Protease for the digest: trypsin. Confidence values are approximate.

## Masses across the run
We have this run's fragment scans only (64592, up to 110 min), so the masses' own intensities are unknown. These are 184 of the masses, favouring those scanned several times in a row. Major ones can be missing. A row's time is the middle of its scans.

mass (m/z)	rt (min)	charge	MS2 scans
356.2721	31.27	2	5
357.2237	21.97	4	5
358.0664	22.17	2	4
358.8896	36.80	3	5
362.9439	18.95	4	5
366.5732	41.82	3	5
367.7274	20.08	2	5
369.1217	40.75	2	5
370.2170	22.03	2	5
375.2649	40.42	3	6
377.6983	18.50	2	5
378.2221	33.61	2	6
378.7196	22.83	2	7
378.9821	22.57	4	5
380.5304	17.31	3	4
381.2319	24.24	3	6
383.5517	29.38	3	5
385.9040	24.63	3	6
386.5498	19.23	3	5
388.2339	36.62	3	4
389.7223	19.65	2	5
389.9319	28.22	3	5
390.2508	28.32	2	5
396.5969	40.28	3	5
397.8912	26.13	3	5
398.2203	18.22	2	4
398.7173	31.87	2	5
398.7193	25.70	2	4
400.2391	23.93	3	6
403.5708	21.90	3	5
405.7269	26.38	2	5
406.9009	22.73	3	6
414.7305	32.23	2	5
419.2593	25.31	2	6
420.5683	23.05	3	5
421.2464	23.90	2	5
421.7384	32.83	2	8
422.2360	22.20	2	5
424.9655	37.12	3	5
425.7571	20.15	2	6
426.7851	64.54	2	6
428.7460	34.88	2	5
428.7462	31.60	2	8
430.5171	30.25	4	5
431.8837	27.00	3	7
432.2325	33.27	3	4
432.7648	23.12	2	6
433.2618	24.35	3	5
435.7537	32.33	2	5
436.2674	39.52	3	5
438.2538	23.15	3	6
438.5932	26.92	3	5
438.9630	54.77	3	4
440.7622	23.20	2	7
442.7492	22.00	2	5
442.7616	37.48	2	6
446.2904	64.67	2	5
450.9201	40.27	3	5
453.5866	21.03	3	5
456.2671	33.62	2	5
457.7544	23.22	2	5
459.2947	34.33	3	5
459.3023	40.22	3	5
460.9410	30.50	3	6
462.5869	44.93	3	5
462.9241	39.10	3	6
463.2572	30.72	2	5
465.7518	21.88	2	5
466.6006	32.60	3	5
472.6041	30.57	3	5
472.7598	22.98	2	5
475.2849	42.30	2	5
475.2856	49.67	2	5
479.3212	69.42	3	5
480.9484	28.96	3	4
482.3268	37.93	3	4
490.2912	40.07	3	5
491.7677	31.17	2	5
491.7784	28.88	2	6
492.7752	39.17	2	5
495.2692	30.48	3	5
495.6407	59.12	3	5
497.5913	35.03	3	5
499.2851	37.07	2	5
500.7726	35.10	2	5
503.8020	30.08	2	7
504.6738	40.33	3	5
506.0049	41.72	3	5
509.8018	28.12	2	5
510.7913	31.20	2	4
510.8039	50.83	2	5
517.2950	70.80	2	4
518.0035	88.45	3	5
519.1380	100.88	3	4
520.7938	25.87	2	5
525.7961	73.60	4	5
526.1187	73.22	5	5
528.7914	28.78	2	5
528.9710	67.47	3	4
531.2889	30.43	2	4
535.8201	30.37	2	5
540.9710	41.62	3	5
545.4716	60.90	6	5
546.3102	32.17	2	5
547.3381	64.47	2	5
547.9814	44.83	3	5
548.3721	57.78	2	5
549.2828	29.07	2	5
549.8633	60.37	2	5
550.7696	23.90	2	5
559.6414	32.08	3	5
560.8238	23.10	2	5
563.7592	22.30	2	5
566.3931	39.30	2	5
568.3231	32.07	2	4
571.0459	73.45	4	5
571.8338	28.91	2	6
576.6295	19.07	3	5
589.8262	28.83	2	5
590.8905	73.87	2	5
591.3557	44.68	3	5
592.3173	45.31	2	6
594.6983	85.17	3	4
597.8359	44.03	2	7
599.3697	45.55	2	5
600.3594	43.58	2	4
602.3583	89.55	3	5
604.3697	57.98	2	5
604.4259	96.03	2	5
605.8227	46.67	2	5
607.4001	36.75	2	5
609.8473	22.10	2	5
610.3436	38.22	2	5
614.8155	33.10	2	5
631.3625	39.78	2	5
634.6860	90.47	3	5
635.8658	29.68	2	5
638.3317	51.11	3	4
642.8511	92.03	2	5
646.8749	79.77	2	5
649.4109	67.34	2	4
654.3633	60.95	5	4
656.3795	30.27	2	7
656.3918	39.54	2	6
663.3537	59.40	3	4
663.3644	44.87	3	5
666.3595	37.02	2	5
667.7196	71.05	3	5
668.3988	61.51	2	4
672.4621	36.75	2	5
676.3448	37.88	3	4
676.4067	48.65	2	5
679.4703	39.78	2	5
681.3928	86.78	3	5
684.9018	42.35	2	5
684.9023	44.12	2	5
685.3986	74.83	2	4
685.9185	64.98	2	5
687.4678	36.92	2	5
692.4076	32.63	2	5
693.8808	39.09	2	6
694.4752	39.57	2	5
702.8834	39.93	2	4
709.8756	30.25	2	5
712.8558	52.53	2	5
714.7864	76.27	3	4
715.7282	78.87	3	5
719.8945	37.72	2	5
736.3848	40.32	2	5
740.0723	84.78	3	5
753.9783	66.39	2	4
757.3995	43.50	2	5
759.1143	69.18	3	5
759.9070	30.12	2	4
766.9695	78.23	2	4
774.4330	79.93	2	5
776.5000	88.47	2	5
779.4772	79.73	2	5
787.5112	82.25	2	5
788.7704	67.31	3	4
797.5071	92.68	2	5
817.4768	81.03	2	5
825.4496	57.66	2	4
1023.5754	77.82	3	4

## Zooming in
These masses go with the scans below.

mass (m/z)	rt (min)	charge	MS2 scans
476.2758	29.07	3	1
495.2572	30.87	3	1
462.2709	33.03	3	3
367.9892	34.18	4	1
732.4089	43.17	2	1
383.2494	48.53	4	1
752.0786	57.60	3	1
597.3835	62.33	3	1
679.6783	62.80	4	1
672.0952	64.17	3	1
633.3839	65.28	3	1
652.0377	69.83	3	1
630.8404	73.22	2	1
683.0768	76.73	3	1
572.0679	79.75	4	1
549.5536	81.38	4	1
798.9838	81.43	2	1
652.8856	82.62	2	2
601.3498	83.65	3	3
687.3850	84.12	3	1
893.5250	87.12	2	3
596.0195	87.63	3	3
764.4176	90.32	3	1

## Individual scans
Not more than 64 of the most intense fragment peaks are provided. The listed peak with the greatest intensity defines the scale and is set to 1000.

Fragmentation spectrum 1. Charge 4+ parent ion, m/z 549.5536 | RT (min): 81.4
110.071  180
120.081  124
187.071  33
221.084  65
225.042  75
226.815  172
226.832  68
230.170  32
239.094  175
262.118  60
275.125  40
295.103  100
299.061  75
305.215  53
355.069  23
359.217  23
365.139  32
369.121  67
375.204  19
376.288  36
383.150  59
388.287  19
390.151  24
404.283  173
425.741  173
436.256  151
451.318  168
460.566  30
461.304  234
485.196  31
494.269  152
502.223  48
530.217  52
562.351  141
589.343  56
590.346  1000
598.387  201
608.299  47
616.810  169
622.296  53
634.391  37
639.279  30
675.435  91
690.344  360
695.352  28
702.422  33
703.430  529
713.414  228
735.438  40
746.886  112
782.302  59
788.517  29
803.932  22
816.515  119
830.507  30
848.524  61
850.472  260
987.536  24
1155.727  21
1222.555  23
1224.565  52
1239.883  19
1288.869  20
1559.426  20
Assignments: [(451.318, "y1"), (598.387, "y2"), (713.414, "y3"), (850.472, "y4"), (425.741, "y4++"), (987.536, "y5"), (494.269, "y5++"), (616.810, "y7++"), (690.344, "y8++"), (460.566, "y8+++"), (746.886, "y9++"), (404.283, "b1"), (461.304, "b2"), (590.346, "b3"), (703.430, "b4"), (816.515, "b5"), (608.299, "y7-NH3++"), (376.288, "a1"), (562.351, "a3"), (675.435, "a4"), (788.517, "a5"), (187.071, "int. GE"), (262.118, "int. FN"), (275.125, "int. HH"), (375.204, "int. LFN"), (383.150, "int. NMH"), (390.151, "int. HHD"), (530.217, "int. FNMH"), (110.071, "imm. H"), (120.081, "imm. F"), (305.215, "cleaved tag")]
Best candidate: (+304.21)-VGELLFNMHHDFK(+304.21)
Match confidence: 99%
Other candidates: -

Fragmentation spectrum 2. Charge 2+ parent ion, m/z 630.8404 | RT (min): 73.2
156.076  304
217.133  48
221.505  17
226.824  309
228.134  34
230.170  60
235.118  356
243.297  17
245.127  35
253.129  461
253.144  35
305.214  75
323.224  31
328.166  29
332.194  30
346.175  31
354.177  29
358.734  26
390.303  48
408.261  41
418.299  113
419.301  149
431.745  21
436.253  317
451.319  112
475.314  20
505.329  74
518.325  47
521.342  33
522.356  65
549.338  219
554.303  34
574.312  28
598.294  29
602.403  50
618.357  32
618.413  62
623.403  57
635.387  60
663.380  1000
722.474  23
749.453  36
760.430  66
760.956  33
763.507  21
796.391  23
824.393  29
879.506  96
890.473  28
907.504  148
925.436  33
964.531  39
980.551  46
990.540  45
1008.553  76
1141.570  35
Assignments: [(156.076, "y1"), (253.129, "y2"), (354.177, "y3"), (598.294, "y5"), (436.253, "b1"), (549.338, "b2"), (663.380, "b3"), (760.430, "b4"), (907.504, "b5"), (1008.553, "b6"), (235.118, "y2-H2O"), (890.473, "b5-NH3"), (990.540, "b6-H2O"), (408.261, "a1"), (521.342, "a2"), (635.387, "a3"), (879.506, "a5"), (980.551, "a6"), (217.133, "int. PF-CO"), (228.134, "int. LN"), (245.127, "int. PF"), (328.166, "int. PFT-H2O"), (346.175, "int. PFT"), (305.214, "cleaved tag")]
Best candidate: (+304.21)-MLNPFTPH
Match confidence: 99%
Other candidates: -

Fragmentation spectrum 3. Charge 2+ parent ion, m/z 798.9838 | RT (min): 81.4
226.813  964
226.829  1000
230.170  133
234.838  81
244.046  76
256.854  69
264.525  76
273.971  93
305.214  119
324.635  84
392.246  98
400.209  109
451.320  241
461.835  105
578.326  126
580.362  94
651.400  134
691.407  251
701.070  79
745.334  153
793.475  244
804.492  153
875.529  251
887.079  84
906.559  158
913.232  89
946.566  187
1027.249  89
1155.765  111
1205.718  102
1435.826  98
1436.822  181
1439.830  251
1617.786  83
Assignments: [(451.320, "y1"), (580.362, "y2"), (651.400, "y3"), (793.475, "y5"), (906.559, "y6"), (1205.718, "y8"), (392.246, "b1"), (578.326, "b2"), (691.407, "b3"), (804.492, "b4"), (875.529, "b5"), (946.566, "b6"), (305.214, "cleaved tag")]
Best candidate: (+304.21)-SWLLAAAEK(+304.21)
Match confidence: 99%
Other candidates: -

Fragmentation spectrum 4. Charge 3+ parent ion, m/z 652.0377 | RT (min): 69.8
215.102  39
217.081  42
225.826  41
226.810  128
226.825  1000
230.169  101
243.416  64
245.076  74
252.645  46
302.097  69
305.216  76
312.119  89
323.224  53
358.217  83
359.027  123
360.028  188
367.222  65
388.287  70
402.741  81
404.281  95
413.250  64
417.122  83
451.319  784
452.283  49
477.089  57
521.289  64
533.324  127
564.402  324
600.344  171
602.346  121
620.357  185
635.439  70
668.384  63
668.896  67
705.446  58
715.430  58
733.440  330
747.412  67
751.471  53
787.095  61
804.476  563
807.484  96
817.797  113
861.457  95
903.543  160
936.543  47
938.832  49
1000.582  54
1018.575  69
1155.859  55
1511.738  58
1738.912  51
Assignments: [(451.319, "y1"), (564.402, "y2"), (635.439, "y3"), (807.484, "y5"), (404.281, "b1"), (533.324, "b2"), (620.357, "b3"), (733.440, "b4"), (804.476, "b5"), (903.543, "b6"), (1018.575, "b7"), (367.222, "y4-NH3++"), (602.346, "b3-H2O"), (715.430, "b4-H2O"), (705.446, "a4"), (215.102, "int. VD"), (217.081, "int. ES"), (245.076, "int. DE"), (302.097, "int. DEG"), (417.122, "int. DEGD"), (305.216, "cleaved tag")]
Best candidate: (+304.21)-VESLAVDEGDAIK(+304.21)
Match confidence: 99%
Other candidates: -

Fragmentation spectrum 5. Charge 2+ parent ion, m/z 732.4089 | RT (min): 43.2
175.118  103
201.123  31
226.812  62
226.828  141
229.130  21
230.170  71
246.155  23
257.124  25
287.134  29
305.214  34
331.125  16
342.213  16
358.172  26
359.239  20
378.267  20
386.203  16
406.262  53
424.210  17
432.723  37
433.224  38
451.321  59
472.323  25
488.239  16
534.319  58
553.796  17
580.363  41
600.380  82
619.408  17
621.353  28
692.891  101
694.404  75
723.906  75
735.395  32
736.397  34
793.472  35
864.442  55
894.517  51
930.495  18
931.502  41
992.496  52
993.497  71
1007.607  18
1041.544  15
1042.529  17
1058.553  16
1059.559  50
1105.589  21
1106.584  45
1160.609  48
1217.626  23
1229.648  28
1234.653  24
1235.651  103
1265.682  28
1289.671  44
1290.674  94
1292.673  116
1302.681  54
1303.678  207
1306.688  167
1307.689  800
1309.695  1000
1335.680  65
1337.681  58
Assignments: [(175.118, "y1"), (246.155, "y2"), (359.239, "y3"), (472.323, "y4"), (600.380, "y5"), (930.495, "y8"), (1058.553, "y9"), (406.262, "b1"), (534.319, "b2"), (621.353, "b3"), (735.395, "b4"), (864.442, "b5"), (992.496, "b6"), (1105.589, "b7"), (229.130, "y2-NH3"), (342.213, "y3-NH3"), (1041.544, "y9-NH3"), (378.267, "a1"), (723.906, "precursor-NH3++"), (305.214, "cleaved tag")]
Best candidate: (+304.21)-TQSNEQLLAR
Match confidence: 99%
Other candidates: -

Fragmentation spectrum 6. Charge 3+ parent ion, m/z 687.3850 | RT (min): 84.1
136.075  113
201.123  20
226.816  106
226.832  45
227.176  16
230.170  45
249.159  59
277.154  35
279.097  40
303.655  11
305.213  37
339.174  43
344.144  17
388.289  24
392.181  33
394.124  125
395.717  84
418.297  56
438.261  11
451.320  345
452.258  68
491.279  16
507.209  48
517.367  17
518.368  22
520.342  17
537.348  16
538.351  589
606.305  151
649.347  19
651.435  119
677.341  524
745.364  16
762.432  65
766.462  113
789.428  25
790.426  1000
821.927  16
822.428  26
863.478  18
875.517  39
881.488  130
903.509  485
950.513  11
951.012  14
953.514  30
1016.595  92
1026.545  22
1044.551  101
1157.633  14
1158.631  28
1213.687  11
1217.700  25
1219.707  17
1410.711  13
Assignments: [(451.320, "y1"), (538.351, "y2"), (651.435, "y3"), (766.462, "y4"), (881.488, "y5"), (1044.551, "y6"), (1157.633, "y7"), (491.279, "b2"), (606.305, "b3"), (677.341, "b4"), (790.426, "b5"), (903.509, "b6"), (1016.595, "b7"), (520.342, "y2-H2O"), (863.478, "y5-H2O"), (1026.545, "y6-H2O"), (649.347, "a4"), (762.432, "a5"), (875.517, "a6"), (201.123, "int. LS"), (227.176, "int. LI"), (249.159, "int. IY-CO"), (277.154, "int. IY"), (279.097, "int. YD"), (344.144, "int. DDL"), (392.181, "int. IYD"), (394.124, "int. YDD"), (507.209, "int. IYDD"), (136.075, "imm. Y"), (305.213, "cleaved tag")]
Best candidate: (+304.21)-GEDALIIYDDLSK(+304.21)
Match confidence: 99%
Other candidates: -

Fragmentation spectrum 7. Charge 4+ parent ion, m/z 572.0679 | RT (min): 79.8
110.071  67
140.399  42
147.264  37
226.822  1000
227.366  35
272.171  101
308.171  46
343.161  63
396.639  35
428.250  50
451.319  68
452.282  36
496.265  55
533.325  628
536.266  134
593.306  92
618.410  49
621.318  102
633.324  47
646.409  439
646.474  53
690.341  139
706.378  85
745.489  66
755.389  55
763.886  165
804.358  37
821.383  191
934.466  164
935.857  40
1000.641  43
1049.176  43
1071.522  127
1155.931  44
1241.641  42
Assignments: [(272.171, "y2"), (496.265, "y4"), (633.324, "y5"), (690.341, "y6"), (821.383, "y7"), (934.466, "y8"), (1071.522, "y9"), (536.266, "y9++"), (1241.641, "y11"), (621.318, "y11++"), (706.378, "y13++"), (763.886, "y14++"), (533.325, "b2"), (646.409, "b3"), (804.358, "y7-NH3"), (618.410, "a3"), (308.171, "int. GIH"), (343.161, "int. N(+0.98)GIG"), (110.071, "imm. H")]
Best candidate: (+304.21)-LDLIN(+0.98)GIGIHLMGHSHPR
Match confidence: 90%
Other candidates: -

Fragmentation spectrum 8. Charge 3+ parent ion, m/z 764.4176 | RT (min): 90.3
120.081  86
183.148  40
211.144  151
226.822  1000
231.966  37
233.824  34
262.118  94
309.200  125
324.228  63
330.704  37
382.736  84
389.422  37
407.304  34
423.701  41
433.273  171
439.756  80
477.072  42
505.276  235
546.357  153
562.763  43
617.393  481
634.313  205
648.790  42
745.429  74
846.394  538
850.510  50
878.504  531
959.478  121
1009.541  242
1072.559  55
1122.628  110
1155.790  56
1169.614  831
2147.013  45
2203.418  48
Assignments: [(634.313, "y6"), (846.394, "y8"), (423.701, "y8++"), (959.478, "y9"), (1072.559, "y10"), (1169.614, "y11"), (433.273, "b1"), (546.357, "b2"), (617.393, "b3"), (878.504, "b5"), (1009.541, "b6"), (1122.628, "b7"), (850.510, "a5"), (183.148, "int. LP-CO"), (211.144, "int. LP"), (262.118, "int. FN"), (324.228, "int. LPL"), (120.081, "imm. F")]
Best candidate: (+304.21)-QLAFNMLPLLPDSEGSVR
Match confidence: 99%
Other candidates: -

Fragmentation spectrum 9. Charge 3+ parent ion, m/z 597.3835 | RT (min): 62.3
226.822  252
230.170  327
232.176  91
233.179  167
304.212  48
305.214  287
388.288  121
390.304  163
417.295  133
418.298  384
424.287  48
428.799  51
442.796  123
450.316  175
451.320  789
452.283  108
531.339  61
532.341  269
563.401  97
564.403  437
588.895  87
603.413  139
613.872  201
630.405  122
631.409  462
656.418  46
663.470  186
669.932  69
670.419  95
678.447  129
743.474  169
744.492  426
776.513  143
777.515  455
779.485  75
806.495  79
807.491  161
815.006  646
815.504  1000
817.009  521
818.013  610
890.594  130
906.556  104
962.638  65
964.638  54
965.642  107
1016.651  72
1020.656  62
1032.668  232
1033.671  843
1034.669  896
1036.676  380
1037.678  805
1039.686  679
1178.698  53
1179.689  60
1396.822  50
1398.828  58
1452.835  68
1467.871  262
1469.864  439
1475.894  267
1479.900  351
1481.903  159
Assignments: [(451.320, "y1"), (564.403, "y2"), (678.447, "y3"), (807.491, "y4"), (906.556, "y5"), (669.932, "y6++"), (452.283, "b1"), (442.796, "b2++"), (613.872, "b5++"), (670.419, "b6++"), (965.642, "b3-H2O"), (424.287, "a1"), (305.214, "cleaved tag")]
Best candidate: (+304.21)-FK(+304.21)VENIK(+304.21)
Match confidence: 90%
Other candidates: -

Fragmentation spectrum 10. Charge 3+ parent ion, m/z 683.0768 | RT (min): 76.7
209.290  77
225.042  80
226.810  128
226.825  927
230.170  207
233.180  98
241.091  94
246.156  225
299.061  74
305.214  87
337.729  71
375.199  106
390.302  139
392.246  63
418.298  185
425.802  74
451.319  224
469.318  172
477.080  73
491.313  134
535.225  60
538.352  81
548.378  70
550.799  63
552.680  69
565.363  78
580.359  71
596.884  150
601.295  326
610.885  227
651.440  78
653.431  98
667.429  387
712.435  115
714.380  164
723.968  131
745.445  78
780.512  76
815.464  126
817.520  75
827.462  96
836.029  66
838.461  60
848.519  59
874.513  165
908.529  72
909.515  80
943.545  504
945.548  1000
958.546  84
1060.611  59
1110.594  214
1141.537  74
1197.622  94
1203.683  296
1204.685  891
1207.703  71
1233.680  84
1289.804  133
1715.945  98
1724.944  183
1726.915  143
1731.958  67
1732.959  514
Assignments: [(246.156, "y2"), (375.199, "y3"), (601.295, "y5"), (714.380, "y6"), (827.462, "y7"), (1110.594, "y9"), (1197.622, "y10"), (815.464, "y11++"), (418.298, "b1"), (425.802, "b2++"), (469.318, "b3++"), (610.885, "b5++"), (667.429, "b6++"), (723.968, "b7++"), (390.302, "a1"), (305.214, "cleaved tag")]
Best candidate: (+304.21)-IK(+304.21)SPWLLPEEAR
Match confidence: 99%
Other candidates: -

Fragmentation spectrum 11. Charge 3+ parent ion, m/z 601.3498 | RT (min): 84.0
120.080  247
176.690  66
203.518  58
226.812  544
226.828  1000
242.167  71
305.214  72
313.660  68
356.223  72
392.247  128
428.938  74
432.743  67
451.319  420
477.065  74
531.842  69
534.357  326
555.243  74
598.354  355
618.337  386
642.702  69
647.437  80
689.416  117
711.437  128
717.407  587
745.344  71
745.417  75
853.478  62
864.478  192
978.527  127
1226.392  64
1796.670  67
Assignments: [(451.319, "y1"), (598.354, "y2"), (711.437, "y3"), (356.223, "y3++"), (392.247, "b1"), (618.337, "b3"), (717.407, "b4"), (864.478, "b5"), (978.527, "b6"), (534.357, "y2-CH4SO"), (647.437, "y3-CH4SO"), (689.416, "a4"), (120.080, "imm. F"), (305.214, "cleaved tag")]
Best candidate: (+304.21)-SPEVFNLIM(+15.99)K(+304.21)
Match confidence: 99%
Other candidates: -

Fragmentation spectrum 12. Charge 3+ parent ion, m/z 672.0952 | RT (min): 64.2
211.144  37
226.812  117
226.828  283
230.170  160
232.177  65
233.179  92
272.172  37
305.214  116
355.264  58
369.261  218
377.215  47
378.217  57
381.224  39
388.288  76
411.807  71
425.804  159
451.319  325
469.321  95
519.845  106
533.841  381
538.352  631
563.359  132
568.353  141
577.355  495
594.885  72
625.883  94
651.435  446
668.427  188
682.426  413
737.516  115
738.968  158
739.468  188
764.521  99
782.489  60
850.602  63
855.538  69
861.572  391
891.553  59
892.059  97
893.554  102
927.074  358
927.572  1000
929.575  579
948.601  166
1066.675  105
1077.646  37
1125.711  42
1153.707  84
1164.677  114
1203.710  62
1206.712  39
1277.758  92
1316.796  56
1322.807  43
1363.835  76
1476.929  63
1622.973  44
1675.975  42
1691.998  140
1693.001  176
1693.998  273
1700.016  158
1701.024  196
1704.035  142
Assignments: [(451.319, "y1"), (538.352, "y2"), (651.435, "y3"), (764.521, "y4"), (861.572, "y5"), (948.601, "y6"), (1077.646, "y7"), (1164.677, "y8"), (1277.758, "y9"), (737.516, "b1"), (369.261, "b1++"), (850.602, "b2"), (425.804, "b2++"), (469.321, "b3++"), (1066.675, "b4"), (533.841, "b4++"), (1153.707, "b5"), (577.355, "b5++"), (625.883, "b6++"), (1363.835, "b7"), (682.426, "b7++"), (1476.929, "b8"), (738.968, "b8++"), (782.489, "b9++"), (568.353, "b5-H2O++"), (1125.711, "a5"), (211.144, "int. PL"), (305.214, "cleaved tag"), (739.468, "b8++ isotope")]
Best candidate: (+304.21)-K(+304.21)ISESPLLSK(+304.21)
Match confidence: 99%
Other candidates: -

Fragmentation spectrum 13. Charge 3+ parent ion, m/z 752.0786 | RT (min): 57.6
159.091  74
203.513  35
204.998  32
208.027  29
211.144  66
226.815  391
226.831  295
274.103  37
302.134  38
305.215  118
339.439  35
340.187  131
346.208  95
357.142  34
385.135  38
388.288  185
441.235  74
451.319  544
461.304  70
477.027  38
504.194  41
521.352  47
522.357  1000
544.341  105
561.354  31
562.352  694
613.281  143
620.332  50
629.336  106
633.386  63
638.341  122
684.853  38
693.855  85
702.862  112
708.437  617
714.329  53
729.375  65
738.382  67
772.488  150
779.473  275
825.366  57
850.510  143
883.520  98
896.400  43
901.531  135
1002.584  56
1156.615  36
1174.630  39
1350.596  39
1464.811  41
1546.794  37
Assignments: [(451.319, "y1"), (522.357, "y2"), (708.437, "y3"), (779.473, "y4"), (850.510, "y5"), (562.352, "b2"), (772.488, "b4"), (901.531, "b5"), (1002.584, "b6"), (1174.630, "b8"), (638.341, "b9++"), (702.862, "b10++"), (738.382, "b11++"), (1546.794, "b12"), (346.208, "y3-NH3++"), (544.341, "b2-H2O"), (883.520, "b5-H2O"), (1156.615, "b8-H2O"), (629.336, "b9-H2O++"), (693.855, "b10-H2O++"), (729.375, "b11-H2O++"), (211.144, "int. PL"), (274.103, "int. TGD"), (302.134, "int. TEA"), (340.187, "int. PLE"), (441.235, "int. PLET"), (613.281, "int. PLETGD"), (159.091, "imm. W"), (305.215, "cleaved tag")]
Best candidate: EK(+304.21)PLETGDTEAAWAK(+304.21)
Match confidence: 99%
Other candidates: -

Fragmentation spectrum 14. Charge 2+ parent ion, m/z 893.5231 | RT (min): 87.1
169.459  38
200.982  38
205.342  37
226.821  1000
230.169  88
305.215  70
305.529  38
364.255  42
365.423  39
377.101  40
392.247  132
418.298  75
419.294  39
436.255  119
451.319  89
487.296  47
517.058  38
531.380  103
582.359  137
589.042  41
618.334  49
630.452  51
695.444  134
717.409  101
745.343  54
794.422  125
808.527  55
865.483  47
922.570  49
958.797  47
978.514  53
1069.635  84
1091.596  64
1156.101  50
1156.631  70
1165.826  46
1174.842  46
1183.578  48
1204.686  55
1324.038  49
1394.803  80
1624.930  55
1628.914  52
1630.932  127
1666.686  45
Relative to scan 11, this peptide measures about 16.00 Da lighter. Shared peaks include scan 11's b1, b4, b6 and y1. Shifted by that mass: that scan's y2 to 582.359, y3 to 695.444.
Assignments: [(451.319, "y1"), (582.359, "y2"), (695.444, "y3"), (808.527, "y4"), (922.570, "y5"), (1069.635, "y6"), (1394.803, "y9"), (392.247, "b1"), (717.409, "b4"), (978.514, "b6"), (1091.596, "b7"), (1204.686, "b8"), (364.255, "a1"), (305.215, "cleaved tag")]
Best candidate: (+304.21)-SPEVFNLIMK(+304.21)
Match confidence: 99%
Other candidates: -

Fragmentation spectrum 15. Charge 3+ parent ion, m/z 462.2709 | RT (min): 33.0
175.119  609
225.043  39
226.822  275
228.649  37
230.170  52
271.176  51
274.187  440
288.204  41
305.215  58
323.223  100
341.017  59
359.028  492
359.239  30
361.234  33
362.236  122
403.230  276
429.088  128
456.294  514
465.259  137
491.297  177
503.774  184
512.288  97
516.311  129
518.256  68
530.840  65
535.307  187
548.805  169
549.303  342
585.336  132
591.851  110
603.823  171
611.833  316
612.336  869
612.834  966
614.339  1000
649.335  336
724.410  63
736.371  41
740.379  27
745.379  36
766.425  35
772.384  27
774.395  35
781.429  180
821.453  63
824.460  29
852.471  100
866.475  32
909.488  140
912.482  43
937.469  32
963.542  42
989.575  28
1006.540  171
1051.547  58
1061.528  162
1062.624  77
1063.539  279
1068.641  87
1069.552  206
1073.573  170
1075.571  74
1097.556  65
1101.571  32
Assignments: [(175.119, "y1"), (288.204, "y2"), (359.239, "y3"), (456.294, "y4"), (228.649, "y4++"), (585.336, "y5"), (512.288, "y10++"), (362.236, "b1"), (516.311, "b3"), (465.259, "b7++"), (549.303, "b9++"), (271.176, "y2-NH3"), (724.410, "y6-NH3"), (781.429, "y7-NH3"), (852.471, "y8-NH3"), (909.488, "y9-NH3"), (1006.540, "y10-NH3"), (503.774, "y10-NH3++"), (912.482, "b7-NH3"), (305.215, "cleaved tag")]
Best candidate: (+304.21)-GPGAGREPAIR
Match confidence: 99%
Other candidates: -

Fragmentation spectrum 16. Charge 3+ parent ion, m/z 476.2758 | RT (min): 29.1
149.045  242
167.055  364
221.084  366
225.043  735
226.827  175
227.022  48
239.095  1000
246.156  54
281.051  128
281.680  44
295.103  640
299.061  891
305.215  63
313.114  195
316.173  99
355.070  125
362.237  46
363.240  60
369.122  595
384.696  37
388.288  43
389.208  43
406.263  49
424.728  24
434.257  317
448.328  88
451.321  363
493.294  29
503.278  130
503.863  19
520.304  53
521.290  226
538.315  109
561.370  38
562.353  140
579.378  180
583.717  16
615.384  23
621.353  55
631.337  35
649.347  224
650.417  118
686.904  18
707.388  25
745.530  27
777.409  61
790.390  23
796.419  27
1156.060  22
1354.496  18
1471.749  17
Assignments: [(451.321, "y1"), (579.378, "y2"), (650.417, "y3"), (434.257, "b1"), (521.290, "b2"), (649.347, "b3"), (777.409, "b4"), (561.370, "y2-H2O"), (562.353, "y2-NH3"), (281.680, "y2-NH3++"), (503.278, "b2-H2O"), (631.337, "b3-H2O"), (406.263, "a1"), (493.294, "a2"), (621.353, "a3"), (305.215, "cleaved tag")]
Best candidate: (+304.21)-ESQQAQK(+304.21)
Match confidence: 99%
Other candidates: -

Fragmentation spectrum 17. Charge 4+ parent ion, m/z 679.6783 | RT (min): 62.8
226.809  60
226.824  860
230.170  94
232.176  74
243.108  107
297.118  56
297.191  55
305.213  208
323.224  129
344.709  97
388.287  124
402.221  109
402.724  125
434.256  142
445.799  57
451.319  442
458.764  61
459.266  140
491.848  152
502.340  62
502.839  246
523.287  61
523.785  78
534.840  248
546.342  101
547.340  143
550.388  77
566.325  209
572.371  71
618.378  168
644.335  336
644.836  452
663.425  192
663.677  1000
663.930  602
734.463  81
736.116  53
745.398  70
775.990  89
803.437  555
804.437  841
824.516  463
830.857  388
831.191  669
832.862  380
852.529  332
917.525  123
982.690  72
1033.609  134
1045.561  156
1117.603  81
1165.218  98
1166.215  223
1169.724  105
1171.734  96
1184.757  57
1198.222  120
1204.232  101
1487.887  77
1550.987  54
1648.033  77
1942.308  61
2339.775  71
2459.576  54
Assignments: [(451.319, "y1"), (550.388, "y2"), (982.690, "y3"), (491.848, "y3++"), (1184.757, "y5"), (1550.987, "y9"), (775.990, "y9++"), (1648.033, "y10"), (824.516, "y10++"), (523.287, "b2"), (534.840, "b4++"), (572.371, "b3-CH4SO"), (663.677, "precursor-CH4SO++++"), (305.213, "cleaved tag"), (663.930, "precursor-CH4SO++++ isotope")]
Best candidate: (+304.21)-M(+15.99)ALK(+304.21)PPAVVSDK(+304.21)VK(+304.21)
Match confidence: 90%
Other candidates: -

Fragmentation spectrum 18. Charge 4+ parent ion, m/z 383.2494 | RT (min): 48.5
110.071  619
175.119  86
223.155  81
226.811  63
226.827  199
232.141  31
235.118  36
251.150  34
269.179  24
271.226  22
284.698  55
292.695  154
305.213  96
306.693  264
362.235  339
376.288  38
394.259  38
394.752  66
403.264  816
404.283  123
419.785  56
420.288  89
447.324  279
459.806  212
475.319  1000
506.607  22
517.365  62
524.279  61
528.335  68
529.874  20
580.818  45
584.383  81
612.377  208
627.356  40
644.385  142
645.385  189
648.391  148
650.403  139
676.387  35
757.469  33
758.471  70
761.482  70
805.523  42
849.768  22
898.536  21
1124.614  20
Assignments: [(175.119, "y1"), (805.523, "y4"), (403.264, "y4++"), (269.179, "y4+++"), (459.806, "y5++"), (528.335, "y6++"), (362.235, "b1"), (475.319, "b2"), (612.377, "b3"), (306.693, "b3++"), (394.259, "y4-H2O++"), (394.752, "y4-NH3++"), (447.324, "a2"), (584.383, "a3"), (223.155, "int. LH-CO"), (251.150, "int. LH"), (110.071, "imm. H"), (305.213, "cleaved tag")]
Best candidate: (+304.21)-GLHIPTK(+304.21)R
Match confidence: 98%
Other candidates: -

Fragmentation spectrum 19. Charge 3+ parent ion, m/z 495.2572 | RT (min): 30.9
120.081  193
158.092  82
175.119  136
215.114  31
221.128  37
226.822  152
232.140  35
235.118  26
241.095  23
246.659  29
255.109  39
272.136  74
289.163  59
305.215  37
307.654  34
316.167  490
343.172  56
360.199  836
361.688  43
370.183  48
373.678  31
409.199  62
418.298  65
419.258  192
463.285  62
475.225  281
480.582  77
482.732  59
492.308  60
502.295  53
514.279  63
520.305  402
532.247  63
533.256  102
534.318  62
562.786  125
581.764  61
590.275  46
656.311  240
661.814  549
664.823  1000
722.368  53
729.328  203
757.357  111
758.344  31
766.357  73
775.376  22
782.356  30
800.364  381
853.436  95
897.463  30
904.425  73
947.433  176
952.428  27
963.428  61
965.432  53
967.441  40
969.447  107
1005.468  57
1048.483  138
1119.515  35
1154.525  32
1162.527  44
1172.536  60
Assignments: [(175.119, "y1"), (232.140, "y2"), (289.163, "y3"), (360.199, "y4"), (475.225, "y5"), (316.167, "y6++"), (373.678, "y7++"), (409.199, "y8++"), (482.732, "y9++"), (533.256, "y10++"), (419.258, "b1"), (520.305, "b2"), (853.436, "b5"), (562.786, "b7++"), (158.092, "y1-NH3"), (215.114, "y2-NH3"), (272.136, "y3-NH3"), (343.172, "y4-NH3"), (307.654, "y6-NH3++"), (729.328, "y7-NH3"), (800.364, "y8-NH3"), (947.433, "y9-NH3"), (1048.483, "y10-NH3"), (502.295, "b2-H2O"), (492.308, "a2"), (120.081, "imm. F"), (305.215, "cleaved tag")]
Best candidate: (+304.21)-NTFADRDAGGR
Match confidence: 99%
Other candidates: -

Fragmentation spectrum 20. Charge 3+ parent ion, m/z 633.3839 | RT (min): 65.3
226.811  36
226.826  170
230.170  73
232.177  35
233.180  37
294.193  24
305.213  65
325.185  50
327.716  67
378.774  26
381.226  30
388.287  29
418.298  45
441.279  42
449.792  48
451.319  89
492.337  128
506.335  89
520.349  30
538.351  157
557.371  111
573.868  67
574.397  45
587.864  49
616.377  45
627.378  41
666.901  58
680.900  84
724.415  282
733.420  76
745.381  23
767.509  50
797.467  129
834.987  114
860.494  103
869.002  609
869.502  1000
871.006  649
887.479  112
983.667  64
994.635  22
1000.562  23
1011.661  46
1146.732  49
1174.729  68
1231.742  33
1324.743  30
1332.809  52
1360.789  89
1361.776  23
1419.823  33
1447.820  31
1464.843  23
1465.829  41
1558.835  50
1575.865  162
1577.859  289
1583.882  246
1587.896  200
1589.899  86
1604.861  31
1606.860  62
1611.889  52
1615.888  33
Assignments: [(451.319, "y1"), (538.351, "y2"), (724.415, "y4"), (887.479, "y5"), (1000.562, "y6"), (1324.743, "y9"), (418.298, "b1"), (574.397, "b2"), (449.792, "b5++"), (1011.661, "b6"), (506.335, "b6++"), (1174.729, "b7"), (587.864, "b7++"), (1231.742, "b8"), (616.377, "b8++"), (1360.789, "b9"), (680.900, "b9++"), (1447.820, "b10"), (557.371, "b2-NH3"), (327.716, "b3-NH3++"), (767.509, "b4-NH3"), (441.279, "b5-NH3++"), (994.635, "b6-NH3"), (983.667, "a6"), (1146.732, "a7"), (1419.823, "a10"), (627.378, "precursor-H2O+++"), (325.185, "int. PLN"), (305.213, "cleaved tag")]
Best candidate: (+304.21)-LRPLNLYGESK(+304.21)
Match confidence: 99%
Other candidates: -

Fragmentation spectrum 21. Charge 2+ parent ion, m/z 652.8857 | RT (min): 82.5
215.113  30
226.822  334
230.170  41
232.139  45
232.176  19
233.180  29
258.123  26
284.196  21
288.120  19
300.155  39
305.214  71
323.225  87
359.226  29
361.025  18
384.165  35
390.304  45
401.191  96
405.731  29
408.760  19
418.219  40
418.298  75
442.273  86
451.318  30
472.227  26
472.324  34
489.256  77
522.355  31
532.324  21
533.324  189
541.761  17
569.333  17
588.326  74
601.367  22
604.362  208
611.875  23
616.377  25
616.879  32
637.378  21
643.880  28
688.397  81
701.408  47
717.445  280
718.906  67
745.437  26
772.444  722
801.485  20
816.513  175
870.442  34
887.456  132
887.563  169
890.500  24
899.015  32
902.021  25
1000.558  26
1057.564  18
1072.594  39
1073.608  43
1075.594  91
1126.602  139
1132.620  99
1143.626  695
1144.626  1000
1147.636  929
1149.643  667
Assignments: [(232.139, "y2"), (418.219, "y3"), (489.256, "y4"), (588.326, "y5"), (701.408, "y6"), (772.444, "y7"), (418.298, "b1"), (533.324, "b2"), (604.362, "b3"), (717.445, "b4"), (816.513, "b5"), (215.113, "y2-NH3"), (401.191, "y3-NH3"), (472.227, "y4-NH3"), (870.442, "y8-NH3"), (390.304, "a1"), (643.880, "precursor-H2O++"), (284.196, "int. AIV"), (300.155, "int. DAI"), (305.214, "cleaved tag")]
Best candidate: (+304.21)-LDAIVAWGR
Match confidence: 99%
Other candidates: -

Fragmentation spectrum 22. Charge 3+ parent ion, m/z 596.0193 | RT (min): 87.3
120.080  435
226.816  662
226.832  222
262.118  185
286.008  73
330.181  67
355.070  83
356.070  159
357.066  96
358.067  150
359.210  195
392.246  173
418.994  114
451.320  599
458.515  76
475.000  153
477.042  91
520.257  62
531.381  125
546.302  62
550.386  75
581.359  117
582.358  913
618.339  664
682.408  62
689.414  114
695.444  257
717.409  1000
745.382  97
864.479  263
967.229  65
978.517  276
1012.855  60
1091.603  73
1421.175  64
The same neutral mass as scan 14, in a different charge state and at about the same time. Shared peaks include that scan's b1, b4, b6, b7, y1, y2 and y3.
Assignments: [(451.320, "y1"), (582.358, "y2"), (695.444, "y3"), (392.246, "b1"), (618.339, "b3"), (717.409, "b4"), (864.479, "b5"), (978.517, "b6"), (1091.603, "b7"), (689.414, "a4"), (262.118, "int. FN"), (120.080, "imm. F")]
Best candidate: (+304.21)-SPEVFNLIMK(+304.21)
Match confidence: 99%
Other candidates: -

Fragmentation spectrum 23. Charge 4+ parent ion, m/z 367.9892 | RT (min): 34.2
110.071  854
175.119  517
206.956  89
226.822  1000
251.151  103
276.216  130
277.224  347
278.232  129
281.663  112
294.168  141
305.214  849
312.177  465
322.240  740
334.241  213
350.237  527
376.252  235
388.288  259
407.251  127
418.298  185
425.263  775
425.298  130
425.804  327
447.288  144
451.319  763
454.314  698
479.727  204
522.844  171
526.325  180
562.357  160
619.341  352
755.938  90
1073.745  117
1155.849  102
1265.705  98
Assignments: [(175.119, "y1"), (312.177, "y2"), (425.263, "y3"), (281.663, "y4++"), (619.341, "y5"), (526.325, "y6++"), (418.298, "b1"), (425.804, "b2++"), (454.314, "b3++"), (522.844, "b4++"), (294.168, "y2-H2O"), (407.251, "y3-H2O"), (251.151, "int. HL"), (110.071, "imm. H"), (305.214, "cleaved tag")]
Best candidate: (+304.21)-LK(+304.21)GHLHR
Match confidence: 99%
Other candidates: -

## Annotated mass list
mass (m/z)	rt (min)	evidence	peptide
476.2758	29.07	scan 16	(+304.21)-ESQQAQK(+304.21)
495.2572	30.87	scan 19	(+304.21)-NTFADRDAGGR
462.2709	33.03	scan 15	(+304.21)-GPGAGREPAIR
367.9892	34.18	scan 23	(+304.21)-LK(+304.21)GHLHR
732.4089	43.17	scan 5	(+304.21)-TQSNEQLLAR
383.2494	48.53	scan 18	(+304.21)-GLHIPTK(+304.21)R
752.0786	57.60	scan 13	EK(+304.21)PLETGDTEAAWAK(+304.21)
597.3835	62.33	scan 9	(+304.21)-FK(+304.21)VENIK(+304.21)
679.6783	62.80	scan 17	(+304.21)-M(+15.99)ALK(+304.21)PPAVVSDK(+304.21)VK(+304.21)
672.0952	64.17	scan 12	(+304.21)-K(+304.21)ISESPLLSK(+304.21)
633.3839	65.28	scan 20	(+304.21)-LRPLNLYGESK(+304.21)
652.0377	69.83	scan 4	(+304.21)-VESLAVDEGDAIK(+304.21)
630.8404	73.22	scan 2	(+304.21)-MLNPFTPH
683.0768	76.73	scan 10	(+304.21)-IK(+304.21)SPWLLPEEAR
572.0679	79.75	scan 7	(+304.21)-LDLIN(+0.98)GIGIHLMGHSHPR
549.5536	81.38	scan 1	(+304.21)-VGELLFNMHHDFK(+304.21)
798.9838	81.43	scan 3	(+304.21)-SWLLAAAEK(+304.21)
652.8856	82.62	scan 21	(+304.21)-LDAIVAWGR
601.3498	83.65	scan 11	(+304.21)-SPEVFNLIM(+15.99)K(+304.21)
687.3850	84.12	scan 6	(+304.21)-GEDALIIYDDLSK(+304.21)
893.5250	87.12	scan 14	(+304.21)-SPEVFNLIMK(+304.21)
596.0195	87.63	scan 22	(+304.21)-SPEVFNLIMK(+304.21)
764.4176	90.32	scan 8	(+304.21)-QLAFNMLPLLPDSEGSVR